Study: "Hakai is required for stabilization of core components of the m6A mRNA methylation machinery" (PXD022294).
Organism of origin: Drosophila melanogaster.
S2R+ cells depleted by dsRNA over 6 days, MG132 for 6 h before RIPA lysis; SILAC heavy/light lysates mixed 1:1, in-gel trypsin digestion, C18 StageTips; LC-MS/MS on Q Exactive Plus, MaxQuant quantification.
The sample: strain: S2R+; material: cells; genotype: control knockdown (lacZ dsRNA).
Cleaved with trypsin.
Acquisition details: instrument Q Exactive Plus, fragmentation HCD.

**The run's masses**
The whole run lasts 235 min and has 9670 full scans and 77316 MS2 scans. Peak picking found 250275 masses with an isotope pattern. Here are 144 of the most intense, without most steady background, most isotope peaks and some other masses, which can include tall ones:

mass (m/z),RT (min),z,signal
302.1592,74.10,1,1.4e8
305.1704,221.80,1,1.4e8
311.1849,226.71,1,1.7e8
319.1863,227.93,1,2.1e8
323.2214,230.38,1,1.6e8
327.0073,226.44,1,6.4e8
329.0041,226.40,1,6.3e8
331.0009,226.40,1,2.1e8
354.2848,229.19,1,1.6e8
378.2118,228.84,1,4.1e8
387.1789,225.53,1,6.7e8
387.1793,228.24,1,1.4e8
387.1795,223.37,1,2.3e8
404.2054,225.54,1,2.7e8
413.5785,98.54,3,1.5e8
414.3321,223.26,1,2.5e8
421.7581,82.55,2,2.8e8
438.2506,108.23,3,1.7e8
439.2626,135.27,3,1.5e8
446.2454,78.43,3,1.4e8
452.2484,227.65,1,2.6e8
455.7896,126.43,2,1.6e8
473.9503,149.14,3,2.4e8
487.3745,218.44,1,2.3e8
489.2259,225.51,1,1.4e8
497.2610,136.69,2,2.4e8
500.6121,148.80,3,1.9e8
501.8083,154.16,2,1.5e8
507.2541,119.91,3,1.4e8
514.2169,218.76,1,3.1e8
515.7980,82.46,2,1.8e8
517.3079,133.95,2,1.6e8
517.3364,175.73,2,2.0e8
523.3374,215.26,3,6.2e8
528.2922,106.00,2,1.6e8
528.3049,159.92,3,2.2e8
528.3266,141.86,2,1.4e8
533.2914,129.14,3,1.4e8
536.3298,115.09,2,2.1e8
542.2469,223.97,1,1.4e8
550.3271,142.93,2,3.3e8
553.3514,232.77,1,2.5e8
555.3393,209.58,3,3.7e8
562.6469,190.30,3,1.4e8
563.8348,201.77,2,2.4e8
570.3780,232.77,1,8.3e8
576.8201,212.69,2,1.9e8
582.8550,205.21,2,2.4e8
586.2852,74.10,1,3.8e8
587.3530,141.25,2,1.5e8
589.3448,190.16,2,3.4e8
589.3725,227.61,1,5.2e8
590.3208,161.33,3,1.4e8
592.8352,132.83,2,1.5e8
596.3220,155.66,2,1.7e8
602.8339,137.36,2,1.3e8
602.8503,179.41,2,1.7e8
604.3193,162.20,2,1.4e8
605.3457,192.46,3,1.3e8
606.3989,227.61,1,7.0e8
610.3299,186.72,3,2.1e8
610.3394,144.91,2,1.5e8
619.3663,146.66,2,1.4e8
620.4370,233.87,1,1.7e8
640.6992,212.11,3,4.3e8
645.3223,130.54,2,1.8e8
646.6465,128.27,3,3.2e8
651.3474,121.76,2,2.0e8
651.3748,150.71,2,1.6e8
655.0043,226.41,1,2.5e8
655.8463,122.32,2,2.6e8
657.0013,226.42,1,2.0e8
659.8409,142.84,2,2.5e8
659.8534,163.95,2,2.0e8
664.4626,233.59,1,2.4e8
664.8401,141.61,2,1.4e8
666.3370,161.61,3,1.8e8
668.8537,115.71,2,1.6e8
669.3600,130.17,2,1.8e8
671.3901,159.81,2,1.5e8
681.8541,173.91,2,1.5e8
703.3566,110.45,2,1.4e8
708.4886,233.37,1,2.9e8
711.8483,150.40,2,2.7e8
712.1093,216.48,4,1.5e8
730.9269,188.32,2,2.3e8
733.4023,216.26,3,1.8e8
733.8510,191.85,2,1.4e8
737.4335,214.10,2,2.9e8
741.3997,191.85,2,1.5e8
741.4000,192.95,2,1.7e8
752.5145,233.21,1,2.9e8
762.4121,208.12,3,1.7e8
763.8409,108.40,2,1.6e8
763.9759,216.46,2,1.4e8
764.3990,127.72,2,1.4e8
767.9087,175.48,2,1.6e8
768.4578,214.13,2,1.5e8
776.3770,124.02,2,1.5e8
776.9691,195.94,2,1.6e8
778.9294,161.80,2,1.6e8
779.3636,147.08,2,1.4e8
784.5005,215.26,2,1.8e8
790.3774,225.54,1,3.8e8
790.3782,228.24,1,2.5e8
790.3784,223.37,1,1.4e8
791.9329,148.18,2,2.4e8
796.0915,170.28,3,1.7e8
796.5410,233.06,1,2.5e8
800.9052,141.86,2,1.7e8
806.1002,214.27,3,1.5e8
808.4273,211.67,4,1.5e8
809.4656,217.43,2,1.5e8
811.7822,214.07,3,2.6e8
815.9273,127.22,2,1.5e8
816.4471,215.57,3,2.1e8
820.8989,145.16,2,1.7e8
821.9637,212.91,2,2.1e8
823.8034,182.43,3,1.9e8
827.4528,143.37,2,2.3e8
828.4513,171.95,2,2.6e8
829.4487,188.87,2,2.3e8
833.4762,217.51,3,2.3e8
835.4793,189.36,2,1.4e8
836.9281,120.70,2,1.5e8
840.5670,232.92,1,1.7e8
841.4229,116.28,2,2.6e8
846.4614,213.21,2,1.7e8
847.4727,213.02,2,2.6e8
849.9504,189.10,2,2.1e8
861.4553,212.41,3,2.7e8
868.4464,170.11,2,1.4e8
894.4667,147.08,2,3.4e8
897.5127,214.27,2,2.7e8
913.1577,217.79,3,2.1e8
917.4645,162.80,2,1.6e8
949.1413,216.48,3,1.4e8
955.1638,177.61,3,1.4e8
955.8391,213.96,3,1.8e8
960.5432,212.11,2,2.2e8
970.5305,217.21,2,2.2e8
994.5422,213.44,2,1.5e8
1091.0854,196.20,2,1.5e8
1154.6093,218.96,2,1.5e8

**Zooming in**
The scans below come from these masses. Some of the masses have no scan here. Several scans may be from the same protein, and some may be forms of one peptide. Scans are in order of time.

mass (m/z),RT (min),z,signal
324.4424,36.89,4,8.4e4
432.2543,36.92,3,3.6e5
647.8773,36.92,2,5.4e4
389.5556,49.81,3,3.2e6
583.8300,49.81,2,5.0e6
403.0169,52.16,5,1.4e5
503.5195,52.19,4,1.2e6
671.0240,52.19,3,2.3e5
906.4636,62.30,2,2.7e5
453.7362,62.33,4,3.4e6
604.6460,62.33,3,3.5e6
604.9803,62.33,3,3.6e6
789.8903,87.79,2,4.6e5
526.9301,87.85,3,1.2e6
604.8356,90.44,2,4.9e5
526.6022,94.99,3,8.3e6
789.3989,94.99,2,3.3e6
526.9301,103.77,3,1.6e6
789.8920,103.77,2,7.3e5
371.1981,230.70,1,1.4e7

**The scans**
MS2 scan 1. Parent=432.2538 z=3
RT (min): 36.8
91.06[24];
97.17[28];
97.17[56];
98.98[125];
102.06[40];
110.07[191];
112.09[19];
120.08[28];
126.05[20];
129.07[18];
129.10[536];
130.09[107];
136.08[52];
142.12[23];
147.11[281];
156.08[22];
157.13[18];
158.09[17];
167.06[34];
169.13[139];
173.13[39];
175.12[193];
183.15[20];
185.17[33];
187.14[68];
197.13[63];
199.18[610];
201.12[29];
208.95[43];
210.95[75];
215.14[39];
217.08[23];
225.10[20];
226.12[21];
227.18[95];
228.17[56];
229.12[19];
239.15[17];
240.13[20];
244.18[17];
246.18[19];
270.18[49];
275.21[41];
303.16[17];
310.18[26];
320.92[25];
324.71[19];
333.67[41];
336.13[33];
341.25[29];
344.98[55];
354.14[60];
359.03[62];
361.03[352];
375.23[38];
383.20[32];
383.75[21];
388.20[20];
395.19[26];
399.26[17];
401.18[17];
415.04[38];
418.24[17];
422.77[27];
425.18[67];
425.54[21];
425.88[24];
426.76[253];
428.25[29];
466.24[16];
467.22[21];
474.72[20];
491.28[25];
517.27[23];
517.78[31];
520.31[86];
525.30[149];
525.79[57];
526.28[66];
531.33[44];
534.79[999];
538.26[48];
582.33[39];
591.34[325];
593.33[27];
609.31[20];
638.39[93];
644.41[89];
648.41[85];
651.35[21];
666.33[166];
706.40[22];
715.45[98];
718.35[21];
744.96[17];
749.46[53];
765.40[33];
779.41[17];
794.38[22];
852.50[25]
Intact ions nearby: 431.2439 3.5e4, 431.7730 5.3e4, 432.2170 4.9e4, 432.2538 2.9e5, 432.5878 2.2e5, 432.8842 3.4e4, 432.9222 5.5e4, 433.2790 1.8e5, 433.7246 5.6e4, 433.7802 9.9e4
Match: LISEHAIQQKK
Chance of being right: 99%
Competing matches: none
Source protein: Nucleoprotein TPR (Mgtor, A1Z8P9)
Ions assigned: 102.06 imm(E); 110.07 imm(H); 129.10 y1-H2O; 130.09 y1-NH3; 147.11 y1; 173.13 internal-IS-CO; 199.18 a2; 201.12 internal-IS; 217.08 internal-SE; 227.18 b2; 275.21 y2; 336.13 internal-SEH-H2O; 354.14 internal-SEH; 418.24 y7-NH3²⁺; 425.18 internal-SEHA; 426.76 y7²⁺; 467.22 internal-ISEH; 491.28 y8²⁺; 525.79 y9-H2O²⁺; 526.28 y9-NH3²⁺; 531.33 y4; 534.79 y9²⁺; 582.33 y10-H2O²⁺; 591.34 y10²⁺; 644.41 y5; 651.35 b6; 715.45 y6; 852.50 y7

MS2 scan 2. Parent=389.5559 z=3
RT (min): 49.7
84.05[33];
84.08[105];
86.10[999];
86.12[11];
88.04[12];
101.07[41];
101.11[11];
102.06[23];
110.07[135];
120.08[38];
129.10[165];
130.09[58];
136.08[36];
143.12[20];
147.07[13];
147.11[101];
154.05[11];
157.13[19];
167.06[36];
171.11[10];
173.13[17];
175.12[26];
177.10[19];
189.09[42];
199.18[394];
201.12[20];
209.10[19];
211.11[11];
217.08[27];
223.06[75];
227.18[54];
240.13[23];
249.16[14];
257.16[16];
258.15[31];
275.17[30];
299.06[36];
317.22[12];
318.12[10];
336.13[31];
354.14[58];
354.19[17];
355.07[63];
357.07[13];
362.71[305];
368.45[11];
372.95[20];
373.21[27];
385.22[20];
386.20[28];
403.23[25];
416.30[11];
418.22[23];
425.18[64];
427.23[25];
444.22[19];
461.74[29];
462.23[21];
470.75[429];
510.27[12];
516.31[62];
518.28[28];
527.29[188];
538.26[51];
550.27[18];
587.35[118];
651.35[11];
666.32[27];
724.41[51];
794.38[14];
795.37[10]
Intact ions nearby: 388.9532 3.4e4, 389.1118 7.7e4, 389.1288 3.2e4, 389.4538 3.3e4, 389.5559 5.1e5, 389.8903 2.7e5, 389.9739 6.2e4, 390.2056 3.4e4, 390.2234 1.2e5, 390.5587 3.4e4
Compared with scan 1, this peptide measures about 128.09 Da lighter. The peaks in common include scan 1's b2, b6 and y1. Shifted by that mass, divided by the ion's charge: scan 1's y4 to 403.23 (y3 here), y5 to 516.31 (y4 here), y6 to 587.35 (y5 here), y7 to 724.41 (y6 here), y7²⁺ to 362.71 (y6²⁺ here).
Match: LISEHAIQQK
Chance of being right: 99%
Competing matches: none
Source protein: Nucleoprotein TPR (Mgtor, A1Z8P9)
Ions assigned: 84.05 imm(E-H2O); 84.08 imm(K-NH3); 86.10 imm(L/I); 101.07 imm(Q); 101.11 imm(K); 102.06 imm(E); 110.07 imm(H); 129.10 y1-H2O; 130.09 y1-NH3; 147.11 y1; 173.13 internal-IS-CO; 189.09 internal-SE-CO; 199.18 a2; 201.12 internal-IS; 209.10 internal-HA; 217.08 internal-SE; 227.18 b2; 257.16 y2-H2O; 258.15 y2-NH3; 275.17 y2; 336.13 internal-SEH-H2O; 354.14 internal-SEH; 354.19 y6-NH3²⁺; 362.71 y6²⁺; 385.22 y3-H2O; 386.20 y3-NH3; 403.23 y3; 418.22 y7-H2O²⁺; 425.18 internal-SEHA; 427.23 y7²⁺; 461.74 y8-H2O²⁺; 462.23 y8-NH3²⁺; 470.75 y8²⁺; 516.31 y4; 518.28 y9-H2O²⁺; 527.29 y9²⁺; 587.35 y5; 651.35 b6; 724.41 y6

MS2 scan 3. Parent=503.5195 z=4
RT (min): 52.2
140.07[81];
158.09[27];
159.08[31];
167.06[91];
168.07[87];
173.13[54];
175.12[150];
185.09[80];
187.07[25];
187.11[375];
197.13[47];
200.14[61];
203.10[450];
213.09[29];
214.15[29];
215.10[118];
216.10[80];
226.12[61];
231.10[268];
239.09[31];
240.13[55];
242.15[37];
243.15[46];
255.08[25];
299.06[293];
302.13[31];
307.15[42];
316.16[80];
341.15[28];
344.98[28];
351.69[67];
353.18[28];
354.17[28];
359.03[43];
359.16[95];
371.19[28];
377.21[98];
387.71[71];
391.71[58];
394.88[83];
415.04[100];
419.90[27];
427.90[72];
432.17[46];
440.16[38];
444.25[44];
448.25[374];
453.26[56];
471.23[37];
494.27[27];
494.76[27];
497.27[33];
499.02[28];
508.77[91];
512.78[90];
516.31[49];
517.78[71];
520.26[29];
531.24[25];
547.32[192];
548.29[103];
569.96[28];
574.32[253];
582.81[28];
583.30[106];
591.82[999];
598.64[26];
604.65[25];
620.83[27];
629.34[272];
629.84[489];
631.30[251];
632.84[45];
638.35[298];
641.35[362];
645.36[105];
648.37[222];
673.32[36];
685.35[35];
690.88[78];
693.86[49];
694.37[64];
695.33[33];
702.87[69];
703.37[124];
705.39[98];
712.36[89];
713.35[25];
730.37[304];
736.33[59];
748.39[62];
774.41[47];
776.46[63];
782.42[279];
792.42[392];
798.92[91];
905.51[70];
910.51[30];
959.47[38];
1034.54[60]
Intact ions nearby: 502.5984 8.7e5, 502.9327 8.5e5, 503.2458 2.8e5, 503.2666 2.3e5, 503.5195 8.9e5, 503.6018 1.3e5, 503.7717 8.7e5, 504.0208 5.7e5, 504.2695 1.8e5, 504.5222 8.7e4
Match: AKSQTDVVSANKHEEVLR
Chance of being right: 99%
Competing matches: none
Source protein: Nucleoprotein TPR (Mgtor, A1Z8P9)
Ions assigned: 158.09 y1-NH3; 175.12 y1; 200.14 b2; 307.15 b6-H2O²⁺; 316.16 b6²⁺; 391.71 y6²⁺; 394.88 y10³⁺; 427.90 y11³⁺; 432.17 internal-SQTD; 499.02 p-H2O⁴⁺; 512.78 y8²⁺; 516.31 y4; 548.29 y9²⁺; 582.81 y10-H2O²⁺; 583.30 y10-NH3²⁺; 591.82 y10²⁺; 604.65 y16³⁺; 631.30 b6; 632.84 y11-NH3²⁺; 641.35 y11²⁺; 645.36 y5; 690.88 y12²⁺; 712.36 b7-H2O; 713.35 b7-NH3; 730.37 b7; 782.42 y6; 798.92 y14²⁺; 910.51 y7
Probable co-eluting peptide: TEQLEEKTVATTR (3+), giving 231.10 b2; 359.16 b3; 377.21 y3; 448.25 y4; 547.32 y5; 648.37 y6; 776.46 y7; 905.51 y8; 959.47 b8; 1034.54 y9

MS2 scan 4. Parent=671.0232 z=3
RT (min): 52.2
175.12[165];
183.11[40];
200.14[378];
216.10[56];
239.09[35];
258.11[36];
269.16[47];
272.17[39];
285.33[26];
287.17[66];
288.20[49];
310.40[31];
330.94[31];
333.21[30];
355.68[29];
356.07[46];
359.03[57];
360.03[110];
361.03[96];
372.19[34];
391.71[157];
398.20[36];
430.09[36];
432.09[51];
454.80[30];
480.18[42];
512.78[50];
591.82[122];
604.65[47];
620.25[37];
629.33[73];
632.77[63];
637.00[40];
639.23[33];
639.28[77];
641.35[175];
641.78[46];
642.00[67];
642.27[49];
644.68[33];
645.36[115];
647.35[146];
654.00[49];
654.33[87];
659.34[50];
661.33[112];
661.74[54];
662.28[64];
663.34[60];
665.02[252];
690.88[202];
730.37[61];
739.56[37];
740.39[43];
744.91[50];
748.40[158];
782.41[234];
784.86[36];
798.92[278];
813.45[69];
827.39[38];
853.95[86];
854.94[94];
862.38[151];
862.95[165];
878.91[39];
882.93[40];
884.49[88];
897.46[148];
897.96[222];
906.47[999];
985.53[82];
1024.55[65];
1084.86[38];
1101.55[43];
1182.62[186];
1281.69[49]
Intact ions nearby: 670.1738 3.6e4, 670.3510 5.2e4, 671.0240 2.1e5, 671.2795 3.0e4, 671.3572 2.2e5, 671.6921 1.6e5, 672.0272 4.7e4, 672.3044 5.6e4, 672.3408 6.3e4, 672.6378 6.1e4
Same neutral mass as scan 3, in a different charge state and at about the same time. The peaks in common include scan 3's y6, y6²⁺, y8²⁺, y10²⁺, y11²⁺, y12²⁺, y14²⁺ and y16³⁺.
Match: AKSQTDVVSANKHEEVLR
Chance of being right: 99%
Competing matches: none
Source protein: Nucleoprotein TPR (Mgtor, A1Z8P9)
Ions assigned: 175.12 y1; 183.11 b2-NH3; 200.14 b2; 216.10 internal-SQ; 269.16 b3-H2O; 287.17 b3; 288.20 y2; 372.19 internal-VSAN; 391.71 y6²⁺; 398.20 b4-NH3; 512.78 y8²⁺; 591.82 y10²⁺; 604.65 y16³⁺; 641.35 y11²⁺; 645.36 y5; 647.35 y17³⁺; 665.02 p-H2O³⁺; 690.88 y12²⁺; 730.37 b7; 748.40 y13²⁺; 782.41 y6; 798.92 y14²⁺; 853.95 y15-H2O²⁺; 862.95 y15²⁺; 897.46 y16-H2O²⁺; 897.96 y16-NH3²⁺; 906.47 y16²⁺; 1024.55 y8; 1101.55 b11; 1182.62 y10; 1281.69 y11

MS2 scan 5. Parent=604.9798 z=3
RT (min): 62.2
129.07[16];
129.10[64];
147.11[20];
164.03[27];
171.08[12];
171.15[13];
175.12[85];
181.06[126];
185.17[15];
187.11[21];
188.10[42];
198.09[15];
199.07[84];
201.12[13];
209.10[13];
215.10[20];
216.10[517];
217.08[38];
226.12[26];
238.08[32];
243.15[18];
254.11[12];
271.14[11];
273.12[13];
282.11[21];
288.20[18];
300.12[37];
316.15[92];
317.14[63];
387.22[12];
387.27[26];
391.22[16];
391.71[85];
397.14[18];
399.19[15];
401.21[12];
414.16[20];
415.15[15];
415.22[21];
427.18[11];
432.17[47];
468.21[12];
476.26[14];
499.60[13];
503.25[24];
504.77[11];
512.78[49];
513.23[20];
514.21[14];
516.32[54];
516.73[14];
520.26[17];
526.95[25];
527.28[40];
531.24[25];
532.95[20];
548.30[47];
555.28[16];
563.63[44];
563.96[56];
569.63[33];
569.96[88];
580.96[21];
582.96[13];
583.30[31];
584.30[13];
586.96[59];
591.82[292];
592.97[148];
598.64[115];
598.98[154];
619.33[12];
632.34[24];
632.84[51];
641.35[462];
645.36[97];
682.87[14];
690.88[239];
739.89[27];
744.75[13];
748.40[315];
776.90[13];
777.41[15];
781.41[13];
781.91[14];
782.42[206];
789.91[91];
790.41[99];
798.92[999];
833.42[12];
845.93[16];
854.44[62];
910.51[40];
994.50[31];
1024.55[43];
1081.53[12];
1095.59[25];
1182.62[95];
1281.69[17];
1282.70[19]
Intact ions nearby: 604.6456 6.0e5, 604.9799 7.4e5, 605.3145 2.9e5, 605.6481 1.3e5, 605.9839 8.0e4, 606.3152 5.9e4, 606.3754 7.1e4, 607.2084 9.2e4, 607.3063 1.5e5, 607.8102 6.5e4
Match: SQTDVVSANKHEEVLR picked at isotope +1
Chance of being right: 99%
Competing matches: none
Source protein: Nucleoprotein TPR (Mgtor, A1Z8P9)
Ions assigned: 175.12 y1; 187.11 internal-VS; 188.10 a2; 198.09 b2-H2O; 199.07 b2-NH3; 215.10 internal-DV; 216.10 b2; 217.08 internal-TD; 243.15 internal-NK; 273.12 internal-SAN; 288.20 y2; 300.12 b3-NH3; 316.15 internal-TDV; 317.14 b3; 387.27 y3; 391.71 y6²⁺; 401.21 internal-SANK; 414.16 b4-H2O; 415.15 b4-NH3; 415.22 internal-TDVV; 432.17 b4; 503.25 a5; 512.78 y8²⁺; 513.23 b5-H2O; 514.21 b5-NH3; 516.32 y4; 531.24 b5; 532.95 y14³⁺; 548.30 y9²⁺; 583.30 y10-NH3²⁺; 591.82 y10²⁺; 598.64 p-H2O³⁺; 598.98 p-NH3³⁺; 632.34 y11-H2O²⁺; 632.84 y11-NH3²⁺; 641.35 y11²⁺; 645.36 y5; 690.88 y12²⁺; 739.89 y13-NH3²⁺; 748.40 y13²⁺; 782.42 y6; 789.91 y14-H2O²⁺; 790.41 y14-NH3²⁺; 798.92 y14²⁺; 854.44 y15-NH3²⁺; 910.51 y7; 1024.55 y8; 1095.59 y9; 1182.62 y10; 1281.69 y11; 1282.70 y11 13C

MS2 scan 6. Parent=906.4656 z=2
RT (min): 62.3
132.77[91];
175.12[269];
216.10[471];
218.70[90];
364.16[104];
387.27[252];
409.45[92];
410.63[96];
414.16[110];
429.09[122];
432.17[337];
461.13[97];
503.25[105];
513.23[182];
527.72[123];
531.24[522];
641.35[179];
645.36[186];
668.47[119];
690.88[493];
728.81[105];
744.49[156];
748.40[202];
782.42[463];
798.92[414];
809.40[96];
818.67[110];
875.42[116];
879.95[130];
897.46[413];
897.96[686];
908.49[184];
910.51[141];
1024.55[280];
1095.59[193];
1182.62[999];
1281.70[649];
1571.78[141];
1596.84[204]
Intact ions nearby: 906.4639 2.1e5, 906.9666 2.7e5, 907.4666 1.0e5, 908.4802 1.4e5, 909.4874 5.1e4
Relative to scan 4, the neutral mass is about 199.13 Da lighter. Shared peaks include scan 4's y6, y8, y10, y11, y11²⁺, y12²⁺, y13²⁺ and y14²⁺. Moved by the same mass: that scan's b7 to 531.24 (b5 here).
Match: SQTDVVSANKHEEVLR
Chance of being right: 99%
Competing matches: none
Source protein: Nucleoprotein TPR (Mgtor, A1Z8P9)
Ions assigned: 175.12 y1; 216.10 b2; 387.27 y3; 414.16 b4-H2O; 432.17 b4; 513.23 b5-H2O; 531.24 b5; 641.35 y11²⁺; 645.36 y5; 690.88 y12²⁺; 748.40 y13²⁺; 782.42 y6; 798.92 y14²⁺; 897.46 p-H2O²⁺; 897.96 p-NH3²⁺; 910.51 y7; 1024.55 y8; 1095.59 y9; 1182.62 y10; 1281.70 y11; 1596.84 y14

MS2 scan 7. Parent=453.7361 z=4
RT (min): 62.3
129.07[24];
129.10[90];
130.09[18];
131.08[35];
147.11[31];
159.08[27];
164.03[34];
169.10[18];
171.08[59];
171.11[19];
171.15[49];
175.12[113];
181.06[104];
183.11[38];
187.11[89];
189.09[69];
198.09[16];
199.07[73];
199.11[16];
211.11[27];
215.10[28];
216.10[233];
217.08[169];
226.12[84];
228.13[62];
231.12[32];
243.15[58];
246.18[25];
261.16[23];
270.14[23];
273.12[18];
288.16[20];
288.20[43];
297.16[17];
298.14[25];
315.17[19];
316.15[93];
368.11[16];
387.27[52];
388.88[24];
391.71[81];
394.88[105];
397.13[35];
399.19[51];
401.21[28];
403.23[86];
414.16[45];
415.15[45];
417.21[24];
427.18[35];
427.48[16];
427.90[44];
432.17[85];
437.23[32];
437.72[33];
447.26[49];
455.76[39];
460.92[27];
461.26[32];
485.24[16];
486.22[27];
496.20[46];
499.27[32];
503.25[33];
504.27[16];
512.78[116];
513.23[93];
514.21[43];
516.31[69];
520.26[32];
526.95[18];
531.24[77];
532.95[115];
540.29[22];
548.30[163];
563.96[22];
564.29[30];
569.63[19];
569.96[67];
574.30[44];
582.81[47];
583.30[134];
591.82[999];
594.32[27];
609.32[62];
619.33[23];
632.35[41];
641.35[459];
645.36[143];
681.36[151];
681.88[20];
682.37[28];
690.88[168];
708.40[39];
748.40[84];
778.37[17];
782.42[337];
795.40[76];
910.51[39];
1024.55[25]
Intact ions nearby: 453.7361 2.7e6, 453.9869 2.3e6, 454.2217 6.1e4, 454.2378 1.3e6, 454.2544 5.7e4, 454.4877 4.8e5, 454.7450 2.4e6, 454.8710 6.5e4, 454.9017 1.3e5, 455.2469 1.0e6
Same neutral mass as scan 6, in a different charge state and at about the same time. Shared peaks include that scan's y3, y5, y6, y7, y8, y11²⁺, y12²⁺ and y13²⁺.
Match: SQTDVVSANKHEEVLR
Chance of being right: 99%
Competing matches: none
Source protein: Nucleoprotein TPR (Mgtor, A1Z8P9)
Ions assigned: 131.08 internal-SA-CO; 159.08 internal-SA; 169.10 internal-VS-H2O; 175.12 y1; 187.11 internal-VS; 189.09 internal-TD-CO; 198.09 b2-H2O; 199.07 b2-NH3; 215.10 internal-DV; 216.10 b2; 217.08 internal-TD; 243.15 internal-NK; 273.12 internal-SAN; 288.20 y2; 298.14 internal-TDV-H2O; 316.15 internal-TDV; 387.27 y3; 391.71 y6²⁺; 394.88 y10³⁺; 401.21 internal-SANK; 414.16 b4-H2O; 415.15 b4-NH3; 427.90 y11³⁺; 432.17 b4; 455.76 y7²⁺; 460.92 y12³⁺; 461.26 y12³⁺ 13C; 499.27 y13³⁺; 503.25 a5; 504.27 y8-NH3²⁺; 512.78 y8²⁺; 513.23 b5-H2O; 514.21 b5-NH3; 516.31 y4; 531.24 b5; 532.95 y14³⁺; 548.30 y9²⁺; 582.81 y10-H2O²⁺; 583.30 y10-NH3²⁺; 591.82 y10²⁺; 632.35 y11-H2O²⁺; 641.35 y11²⁺; 645.36 y5; 681.88 y12-H2O²⁺; 682.37 y12-NH3²⁺; 690.88 y12²⁺; 748.40 y13²⁺; 782.42 y6; 910.51 y7; 1024.55 y8

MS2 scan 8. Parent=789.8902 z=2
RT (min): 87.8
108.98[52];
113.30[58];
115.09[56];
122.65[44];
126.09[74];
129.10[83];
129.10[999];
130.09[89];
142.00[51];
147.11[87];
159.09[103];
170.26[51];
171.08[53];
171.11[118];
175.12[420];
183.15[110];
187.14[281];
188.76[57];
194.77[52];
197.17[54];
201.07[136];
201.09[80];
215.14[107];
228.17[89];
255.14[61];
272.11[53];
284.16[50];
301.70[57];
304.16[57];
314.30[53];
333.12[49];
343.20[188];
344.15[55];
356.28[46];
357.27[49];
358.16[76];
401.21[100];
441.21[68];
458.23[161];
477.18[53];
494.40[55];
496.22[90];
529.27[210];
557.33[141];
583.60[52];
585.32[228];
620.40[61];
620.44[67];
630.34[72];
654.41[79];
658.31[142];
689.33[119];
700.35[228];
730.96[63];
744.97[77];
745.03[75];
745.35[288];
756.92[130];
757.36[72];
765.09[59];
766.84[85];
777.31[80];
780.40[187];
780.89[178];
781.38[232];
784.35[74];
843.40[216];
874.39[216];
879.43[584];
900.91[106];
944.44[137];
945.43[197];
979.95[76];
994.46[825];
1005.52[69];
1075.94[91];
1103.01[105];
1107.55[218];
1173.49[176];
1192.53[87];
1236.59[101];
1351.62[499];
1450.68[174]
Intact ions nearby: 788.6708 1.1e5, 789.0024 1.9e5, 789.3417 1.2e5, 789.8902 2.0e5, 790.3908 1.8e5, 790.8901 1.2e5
Match: KVDELN[+0.9840]GYLNQER
Chance of being right: 99%
Competing matches: none
Source protein: Nucleoprotein TPR (Mgtor, A1Z8P9)
Ions assigned: 175.12 y1; 228.17 b2; 304.16 y2; 343.20 b3; 344.15 internal-VDE; 358.16 internal-DEL; 557.33 a5; 585.32 b5; 700.35 b6; 757.36 b7; 780.89 p-H2O²⁺; 781.38 p-NH3²⁺; 879.43 y7; 994.46 y8; 1107.55 y9; 1236.59 y10; 1351.62 y11; 1450.68 y12

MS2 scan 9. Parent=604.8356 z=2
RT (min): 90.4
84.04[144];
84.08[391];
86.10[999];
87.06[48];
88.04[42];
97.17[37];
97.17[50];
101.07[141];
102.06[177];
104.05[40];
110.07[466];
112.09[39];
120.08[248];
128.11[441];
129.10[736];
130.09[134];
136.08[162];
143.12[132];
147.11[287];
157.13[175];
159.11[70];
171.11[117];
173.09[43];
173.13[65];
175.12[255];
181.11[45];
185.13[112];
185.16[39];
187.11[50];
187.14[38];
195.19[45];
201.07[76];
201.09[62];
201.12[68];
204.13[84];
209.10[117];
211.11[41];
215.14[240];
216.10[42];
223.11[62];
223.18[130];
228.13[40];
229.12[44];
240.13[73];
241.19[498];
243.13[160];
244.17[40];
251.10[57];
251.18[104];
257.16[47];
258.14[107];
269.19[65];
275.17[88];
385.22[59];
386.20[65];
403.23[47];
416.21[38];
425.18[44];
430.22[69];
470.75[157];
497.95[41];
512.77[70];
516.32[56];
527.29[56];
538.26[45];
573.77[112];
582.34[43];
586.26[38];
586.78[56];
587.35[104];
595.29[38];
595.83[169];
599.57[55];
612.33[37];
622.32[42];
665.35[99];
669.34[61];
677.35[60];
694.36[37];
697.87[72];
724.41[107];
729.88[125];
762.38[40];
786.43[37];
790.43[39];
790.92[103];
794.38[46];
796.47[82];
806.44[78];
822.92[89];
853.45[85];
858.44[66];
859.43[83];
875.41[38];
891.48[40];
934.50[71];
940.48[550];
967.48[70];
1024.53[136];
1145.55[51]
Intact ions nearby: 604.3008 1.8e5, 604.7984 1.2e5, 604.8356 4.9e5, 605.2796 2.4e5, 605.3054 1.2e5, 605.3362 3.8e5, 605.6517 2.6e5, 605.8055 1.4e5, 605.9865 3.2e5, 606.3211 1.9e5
Against scan 2, this peptide measures about 42.01 Da heavier. The peaks in common include that scan's y1, y2, y3, y4, y5, y6, y8²⁺ and y9²⁺. Moved by the same mass: that scan's b2 to 269.19.
Match: [+42.0106]-LISEHAIQQK
Chance of being right: 85%
Competing matches: something else (15%)
Source protein: Nucleoprotein TPR (Mgtor, A1Z8P9)
Ions assigned: 84.04 imm(E-H2O); 84.08 imm(K-NH3); 86.10 imm(L/I); 101.07 imm(Q); 102.06 imm(E); 110.07 imm(H); 128.11 a1; 129.10 y1-H2O; 130.09 y1-NH3; 147.11 y1; 157.13 internal-AI-CO; 173.13 internal-IS-CO; 181.11 internal-HA-CO; 185.13 internal-AI; 201.12 internal-IS; 209.10 internal-HA; 241.19 a2; 251.18 b2-H2O; 257.16 y2-H2O; 258.14 y2-NH3; 269.19 b2; 275.17 y2; 385.22 y3-H2O; 386.20 y3-NH3; 403.23 y3; 425.18 internal-SEHA; 470.75 y8²⁺; 516.32 y4; 527.29 y9²⁺; 587.35 y5; 595.83 p-H2O²⁺; 622.32 b5; 724.41 y6; 806.44 b7; 853.45 y7; 934.50 b8; 940.48 y8

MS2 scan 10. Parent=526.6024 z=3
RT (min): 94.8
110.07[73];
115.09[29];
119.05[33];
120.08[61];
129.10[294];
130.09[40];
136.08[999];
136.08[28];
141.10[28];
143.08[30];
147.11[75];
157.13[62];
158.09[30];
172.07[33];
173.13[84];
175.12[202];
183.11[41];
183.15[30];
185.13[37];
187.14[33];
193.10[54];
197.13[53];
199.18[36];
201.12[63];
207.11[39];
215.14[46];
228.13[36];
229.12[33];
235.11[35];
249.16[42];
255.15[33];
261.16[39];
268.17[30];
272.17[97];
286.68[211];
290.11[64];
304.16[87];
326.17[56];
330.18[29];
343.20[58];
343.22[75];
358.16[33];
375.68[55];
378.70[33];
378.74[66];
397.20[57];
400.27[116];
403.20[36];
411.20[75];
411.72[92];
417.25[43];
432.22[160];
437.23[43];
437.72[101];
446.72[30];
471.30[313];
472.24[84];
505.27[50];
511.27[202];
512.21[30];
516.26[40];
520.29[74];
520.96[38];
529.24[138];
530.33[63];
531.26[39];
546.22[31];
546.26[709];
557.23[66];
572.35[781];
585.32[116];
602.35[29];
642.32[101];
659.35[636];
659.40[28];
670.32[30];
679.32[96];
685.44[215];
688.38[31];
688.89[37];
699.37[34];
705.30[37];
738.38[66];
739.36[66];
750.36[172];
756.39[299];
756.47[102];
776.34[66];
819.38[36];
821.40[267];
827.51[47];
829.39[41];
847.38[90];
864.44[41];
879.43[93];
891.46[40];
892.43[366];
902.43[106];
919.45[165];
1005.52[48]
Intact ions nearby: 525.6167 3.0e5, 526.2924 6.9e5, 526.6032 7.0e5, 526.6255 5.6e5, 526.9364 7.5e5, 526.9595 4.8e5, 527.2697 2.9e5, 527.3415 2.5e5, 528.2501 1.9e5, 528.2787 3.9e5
Relative to scan 8, the neutral mass is about 0.98 Da lighter. Shared peaks include scan 8's b3, b5, y1, y2 and y7. Moved by the same mass: scan 8's b6 to 699.37, b7 to 756.39.
Match: KVDELNGYLNQER
Chance of being right: 99%
Competing matches: none
Source protein: Nucleoprotein TPR (Mgtor, A1Z8P9)
Ions assigned: 136.08 imm(Y); 158.09 y1-NH3; 172.07 internal-NG; 175.12 y1; 228.13 internal-LN; 304.16 y2; 326.17 b3-NH3; 330.18 y5²⁺; 343.20 b3; 358.16 internal-DEL; 378.70 b7²⁺; 403.20 y6-NH3²⁺; 432.22 y3; 472.24 b4; 529.24 y4-NH3; 546.26 y4; 585.32 b5; 642.32 y5-NH3; 659.35 y5; 699.37 b6; 738.38 b7-H2O; 739.36 b7-NH3; 756.39 b7; 879.43 y7; 891.46 a8; 902.43 b8-NH3; 919.45 b8

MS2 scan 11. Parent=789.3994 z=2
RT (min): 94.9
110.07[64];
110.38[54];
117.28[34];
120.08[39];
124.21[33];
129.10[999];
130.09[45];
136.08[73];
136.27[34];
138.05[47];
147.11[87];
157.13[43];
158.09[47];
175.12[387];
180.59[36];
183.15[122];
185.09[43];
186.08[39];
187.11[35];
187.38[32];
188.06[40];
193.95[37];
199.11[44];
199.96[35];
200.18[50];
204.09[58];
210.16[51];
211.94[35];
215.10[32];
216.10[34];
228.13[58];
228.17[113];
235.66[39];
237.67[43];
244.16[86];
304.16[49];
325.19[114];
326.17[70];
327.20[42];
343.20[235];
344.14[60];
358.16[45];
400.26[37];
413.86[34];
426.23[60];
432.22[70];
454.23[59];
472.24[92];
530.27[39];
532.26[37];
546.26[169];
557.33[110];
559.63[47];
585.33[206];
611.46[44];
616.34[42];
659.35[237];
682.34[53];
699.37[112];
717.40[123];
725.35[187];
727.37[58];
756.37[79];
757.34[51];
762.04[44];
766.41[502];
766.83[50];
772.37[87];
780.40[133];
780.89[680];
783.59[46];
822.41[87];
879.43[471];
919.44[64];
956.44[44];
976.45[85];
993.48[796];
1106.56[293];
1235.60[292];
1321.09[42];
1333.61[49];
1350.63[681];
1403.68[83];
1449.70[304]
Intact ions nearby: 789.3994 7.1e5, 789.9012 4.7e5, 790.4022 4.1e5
Same neutral mass as scan 10, in a different charge state and at about the same time. Recurring here: that scan's b6, b8, y1, y2, y3, y4, y5 and y7.
Match: KVDELNGYLNQER
Chance of being right: 99%
Competing matches: none
Source protein: Nucleoprotein TPR (Mgtor, A1Z8P9)
Ions assigned: 136.08 imm(Y); 158.09 y1-NH3; 175.12 y1; 187.11 internal-VD-CO; 200.18 a2; 210.16 b2-H2O; 215.10 internal-VD; 228.13 internal-LN; 228.17 b2; 304.16 y2; 325.19 b3-H2O; 326.17 b3-NH3; 343.20 b3; 344.14 internal-VDE; 358.16 internal-DEL; 432.22 y3; 454.23 b4-H2O; 472.24 b4; 546.26 y4; 557.33 a5; 585.33 b5; 659.35 y5; 682.34 b6-NH3; 699.37 b6; 725.35 y12²⁺; 780.40 p-H2O²⁺; 780.89 p-NH3²⁺; 822.41 y6; 879.43 y7; 919.44 b8; 976.45 y8-NH3; 993.48 y8; 1106.56 y9; 1235.60 y10; 1333.61 y11-NH3; 1350.63 y11; 1403.68 b12; 1449.70 y12

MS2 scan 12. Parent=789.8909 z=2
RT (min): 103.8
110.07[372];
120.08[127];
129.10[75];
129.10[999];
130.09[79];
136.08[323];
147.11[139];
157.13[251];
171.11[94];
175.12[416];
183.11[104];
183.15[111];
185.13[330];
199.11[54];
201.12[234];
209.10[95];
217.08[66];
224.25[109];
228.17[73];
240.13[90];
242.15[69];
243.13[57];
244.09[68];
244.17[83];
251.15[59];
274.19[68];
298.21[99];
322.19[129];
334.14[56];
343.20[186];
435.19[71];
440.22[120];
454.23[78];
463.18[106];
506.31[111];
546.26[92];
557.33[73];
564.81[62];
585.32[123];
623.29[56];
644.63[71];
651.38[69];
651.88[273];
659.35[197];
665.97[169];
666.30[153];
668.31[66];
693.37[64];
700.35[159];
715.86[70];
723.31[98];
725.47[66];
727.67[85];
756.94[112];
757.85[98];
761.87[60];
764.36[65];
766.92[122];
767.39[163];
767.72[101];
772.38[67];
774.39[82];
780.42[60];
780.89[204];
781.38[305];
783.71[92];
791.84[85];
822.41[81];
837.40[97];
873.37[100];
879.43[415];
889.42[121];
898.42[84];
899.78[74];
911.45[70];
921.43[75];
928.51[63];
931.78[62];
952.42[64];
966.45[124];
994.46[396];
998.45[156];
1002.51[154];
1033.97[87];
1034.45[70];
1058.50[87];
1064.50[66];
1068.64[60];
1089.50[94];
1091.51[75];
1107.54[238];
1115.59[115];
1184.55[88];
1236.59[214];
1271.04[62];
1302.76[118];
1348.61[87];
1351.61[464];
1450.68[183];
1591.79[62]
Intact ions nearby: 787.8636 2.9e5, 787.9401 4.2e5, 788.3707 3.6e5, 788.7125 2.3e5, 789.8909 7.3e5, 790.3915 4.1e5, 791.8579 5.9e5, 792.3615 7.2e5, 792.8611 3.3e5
Same precursor as scan 8, but 16 min later. Recurring here: scan 8's b6, y1, y7, y8, y9, y10, y11 and y12.
Match: KVDELN[+0.9840]GYLNQER
Chance of being right: 99%
Competing matches: none
Source protein: Nucleoprotein TPR (Mgtor, A1Z8P9)
Ions assigned: 136.08 imm(Y); 175.12 y1; 228.17 b2; 343.20 b3; 440.22 y7²⁺; 454.23 b4-H2O; 546.26 y4; 557.33 a5; 585.32 b5; 659.35 y5; 700.35 b6; 780.89 p-H2O²⁺; 781.38 p-NH3²⁺; 822.41 y6; 879.43 y7; 994.46 y8; 1107.54 y9; 1236.59 y10; 1351.61 y11; 1450.68 y12

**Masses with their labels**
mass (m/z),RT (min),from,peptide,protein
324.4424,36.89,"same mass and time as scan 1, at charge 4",LISEHAIQQKK,Mgtor
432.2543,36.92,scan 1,LISEHAIQQKK,Mgtor
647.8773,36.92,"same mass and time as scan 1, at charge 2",LISEHAIQQKK,Mgtor
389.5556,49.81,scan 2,LISEHAIQQK,Mgtor
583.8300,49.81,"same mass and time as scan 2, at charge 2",LISEHAIQQK,Mgtor
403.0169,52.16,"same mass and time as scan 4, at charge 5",AKSQTDVVSANKHEEVLR,Mgtor
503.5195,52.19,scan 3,AKSQTDVVSANKHEEVLR,Mgtor
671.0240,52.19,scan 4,AKSQTDVVSANKHEEVLR,Mgtor
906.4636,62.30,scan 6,SQTDVVSANKHEEVLR,Mgtor
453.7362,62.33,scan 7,SQTDVVSANKHEEVLR,Mgtor
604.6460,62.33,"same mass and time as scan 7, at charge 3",SQTDVVSANKHEEVLR,Mgtor
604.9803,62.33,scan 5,SQTDVVSANKHEEVLR picked at isotope +1,Mgtor
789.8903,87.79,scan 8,KVDELN[+0.9840]GYLNQER,Mgtor
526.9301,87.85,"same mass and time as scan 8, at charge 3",KVDELN[+0.9840]GYLNQER,Mgtor
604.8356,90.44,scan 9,[+42.0106]-LISEHAIQQK,Mgtor
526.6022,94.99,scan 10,KVDELNGYLNQER,Mgtor
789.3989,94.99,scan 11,KVDELNGYLNQER,Mgtor
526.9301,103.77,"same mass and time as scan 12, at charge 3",KVDELN[+0.9840]GYLNQER,Mgtor
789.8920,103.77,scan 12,KVDELN[+0.9840]GYLNQER,Mgtor
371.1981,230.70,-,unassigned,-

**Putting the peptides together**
- Scans 1, 2, 3, 4, 5, 6, 7, 8, 9, 10, 11 and 12: 5 peptides of Nucleoprotein TPR (Mgtor, A1Z8P9). These scans cover residues 1232-1272 of its 2346 residues.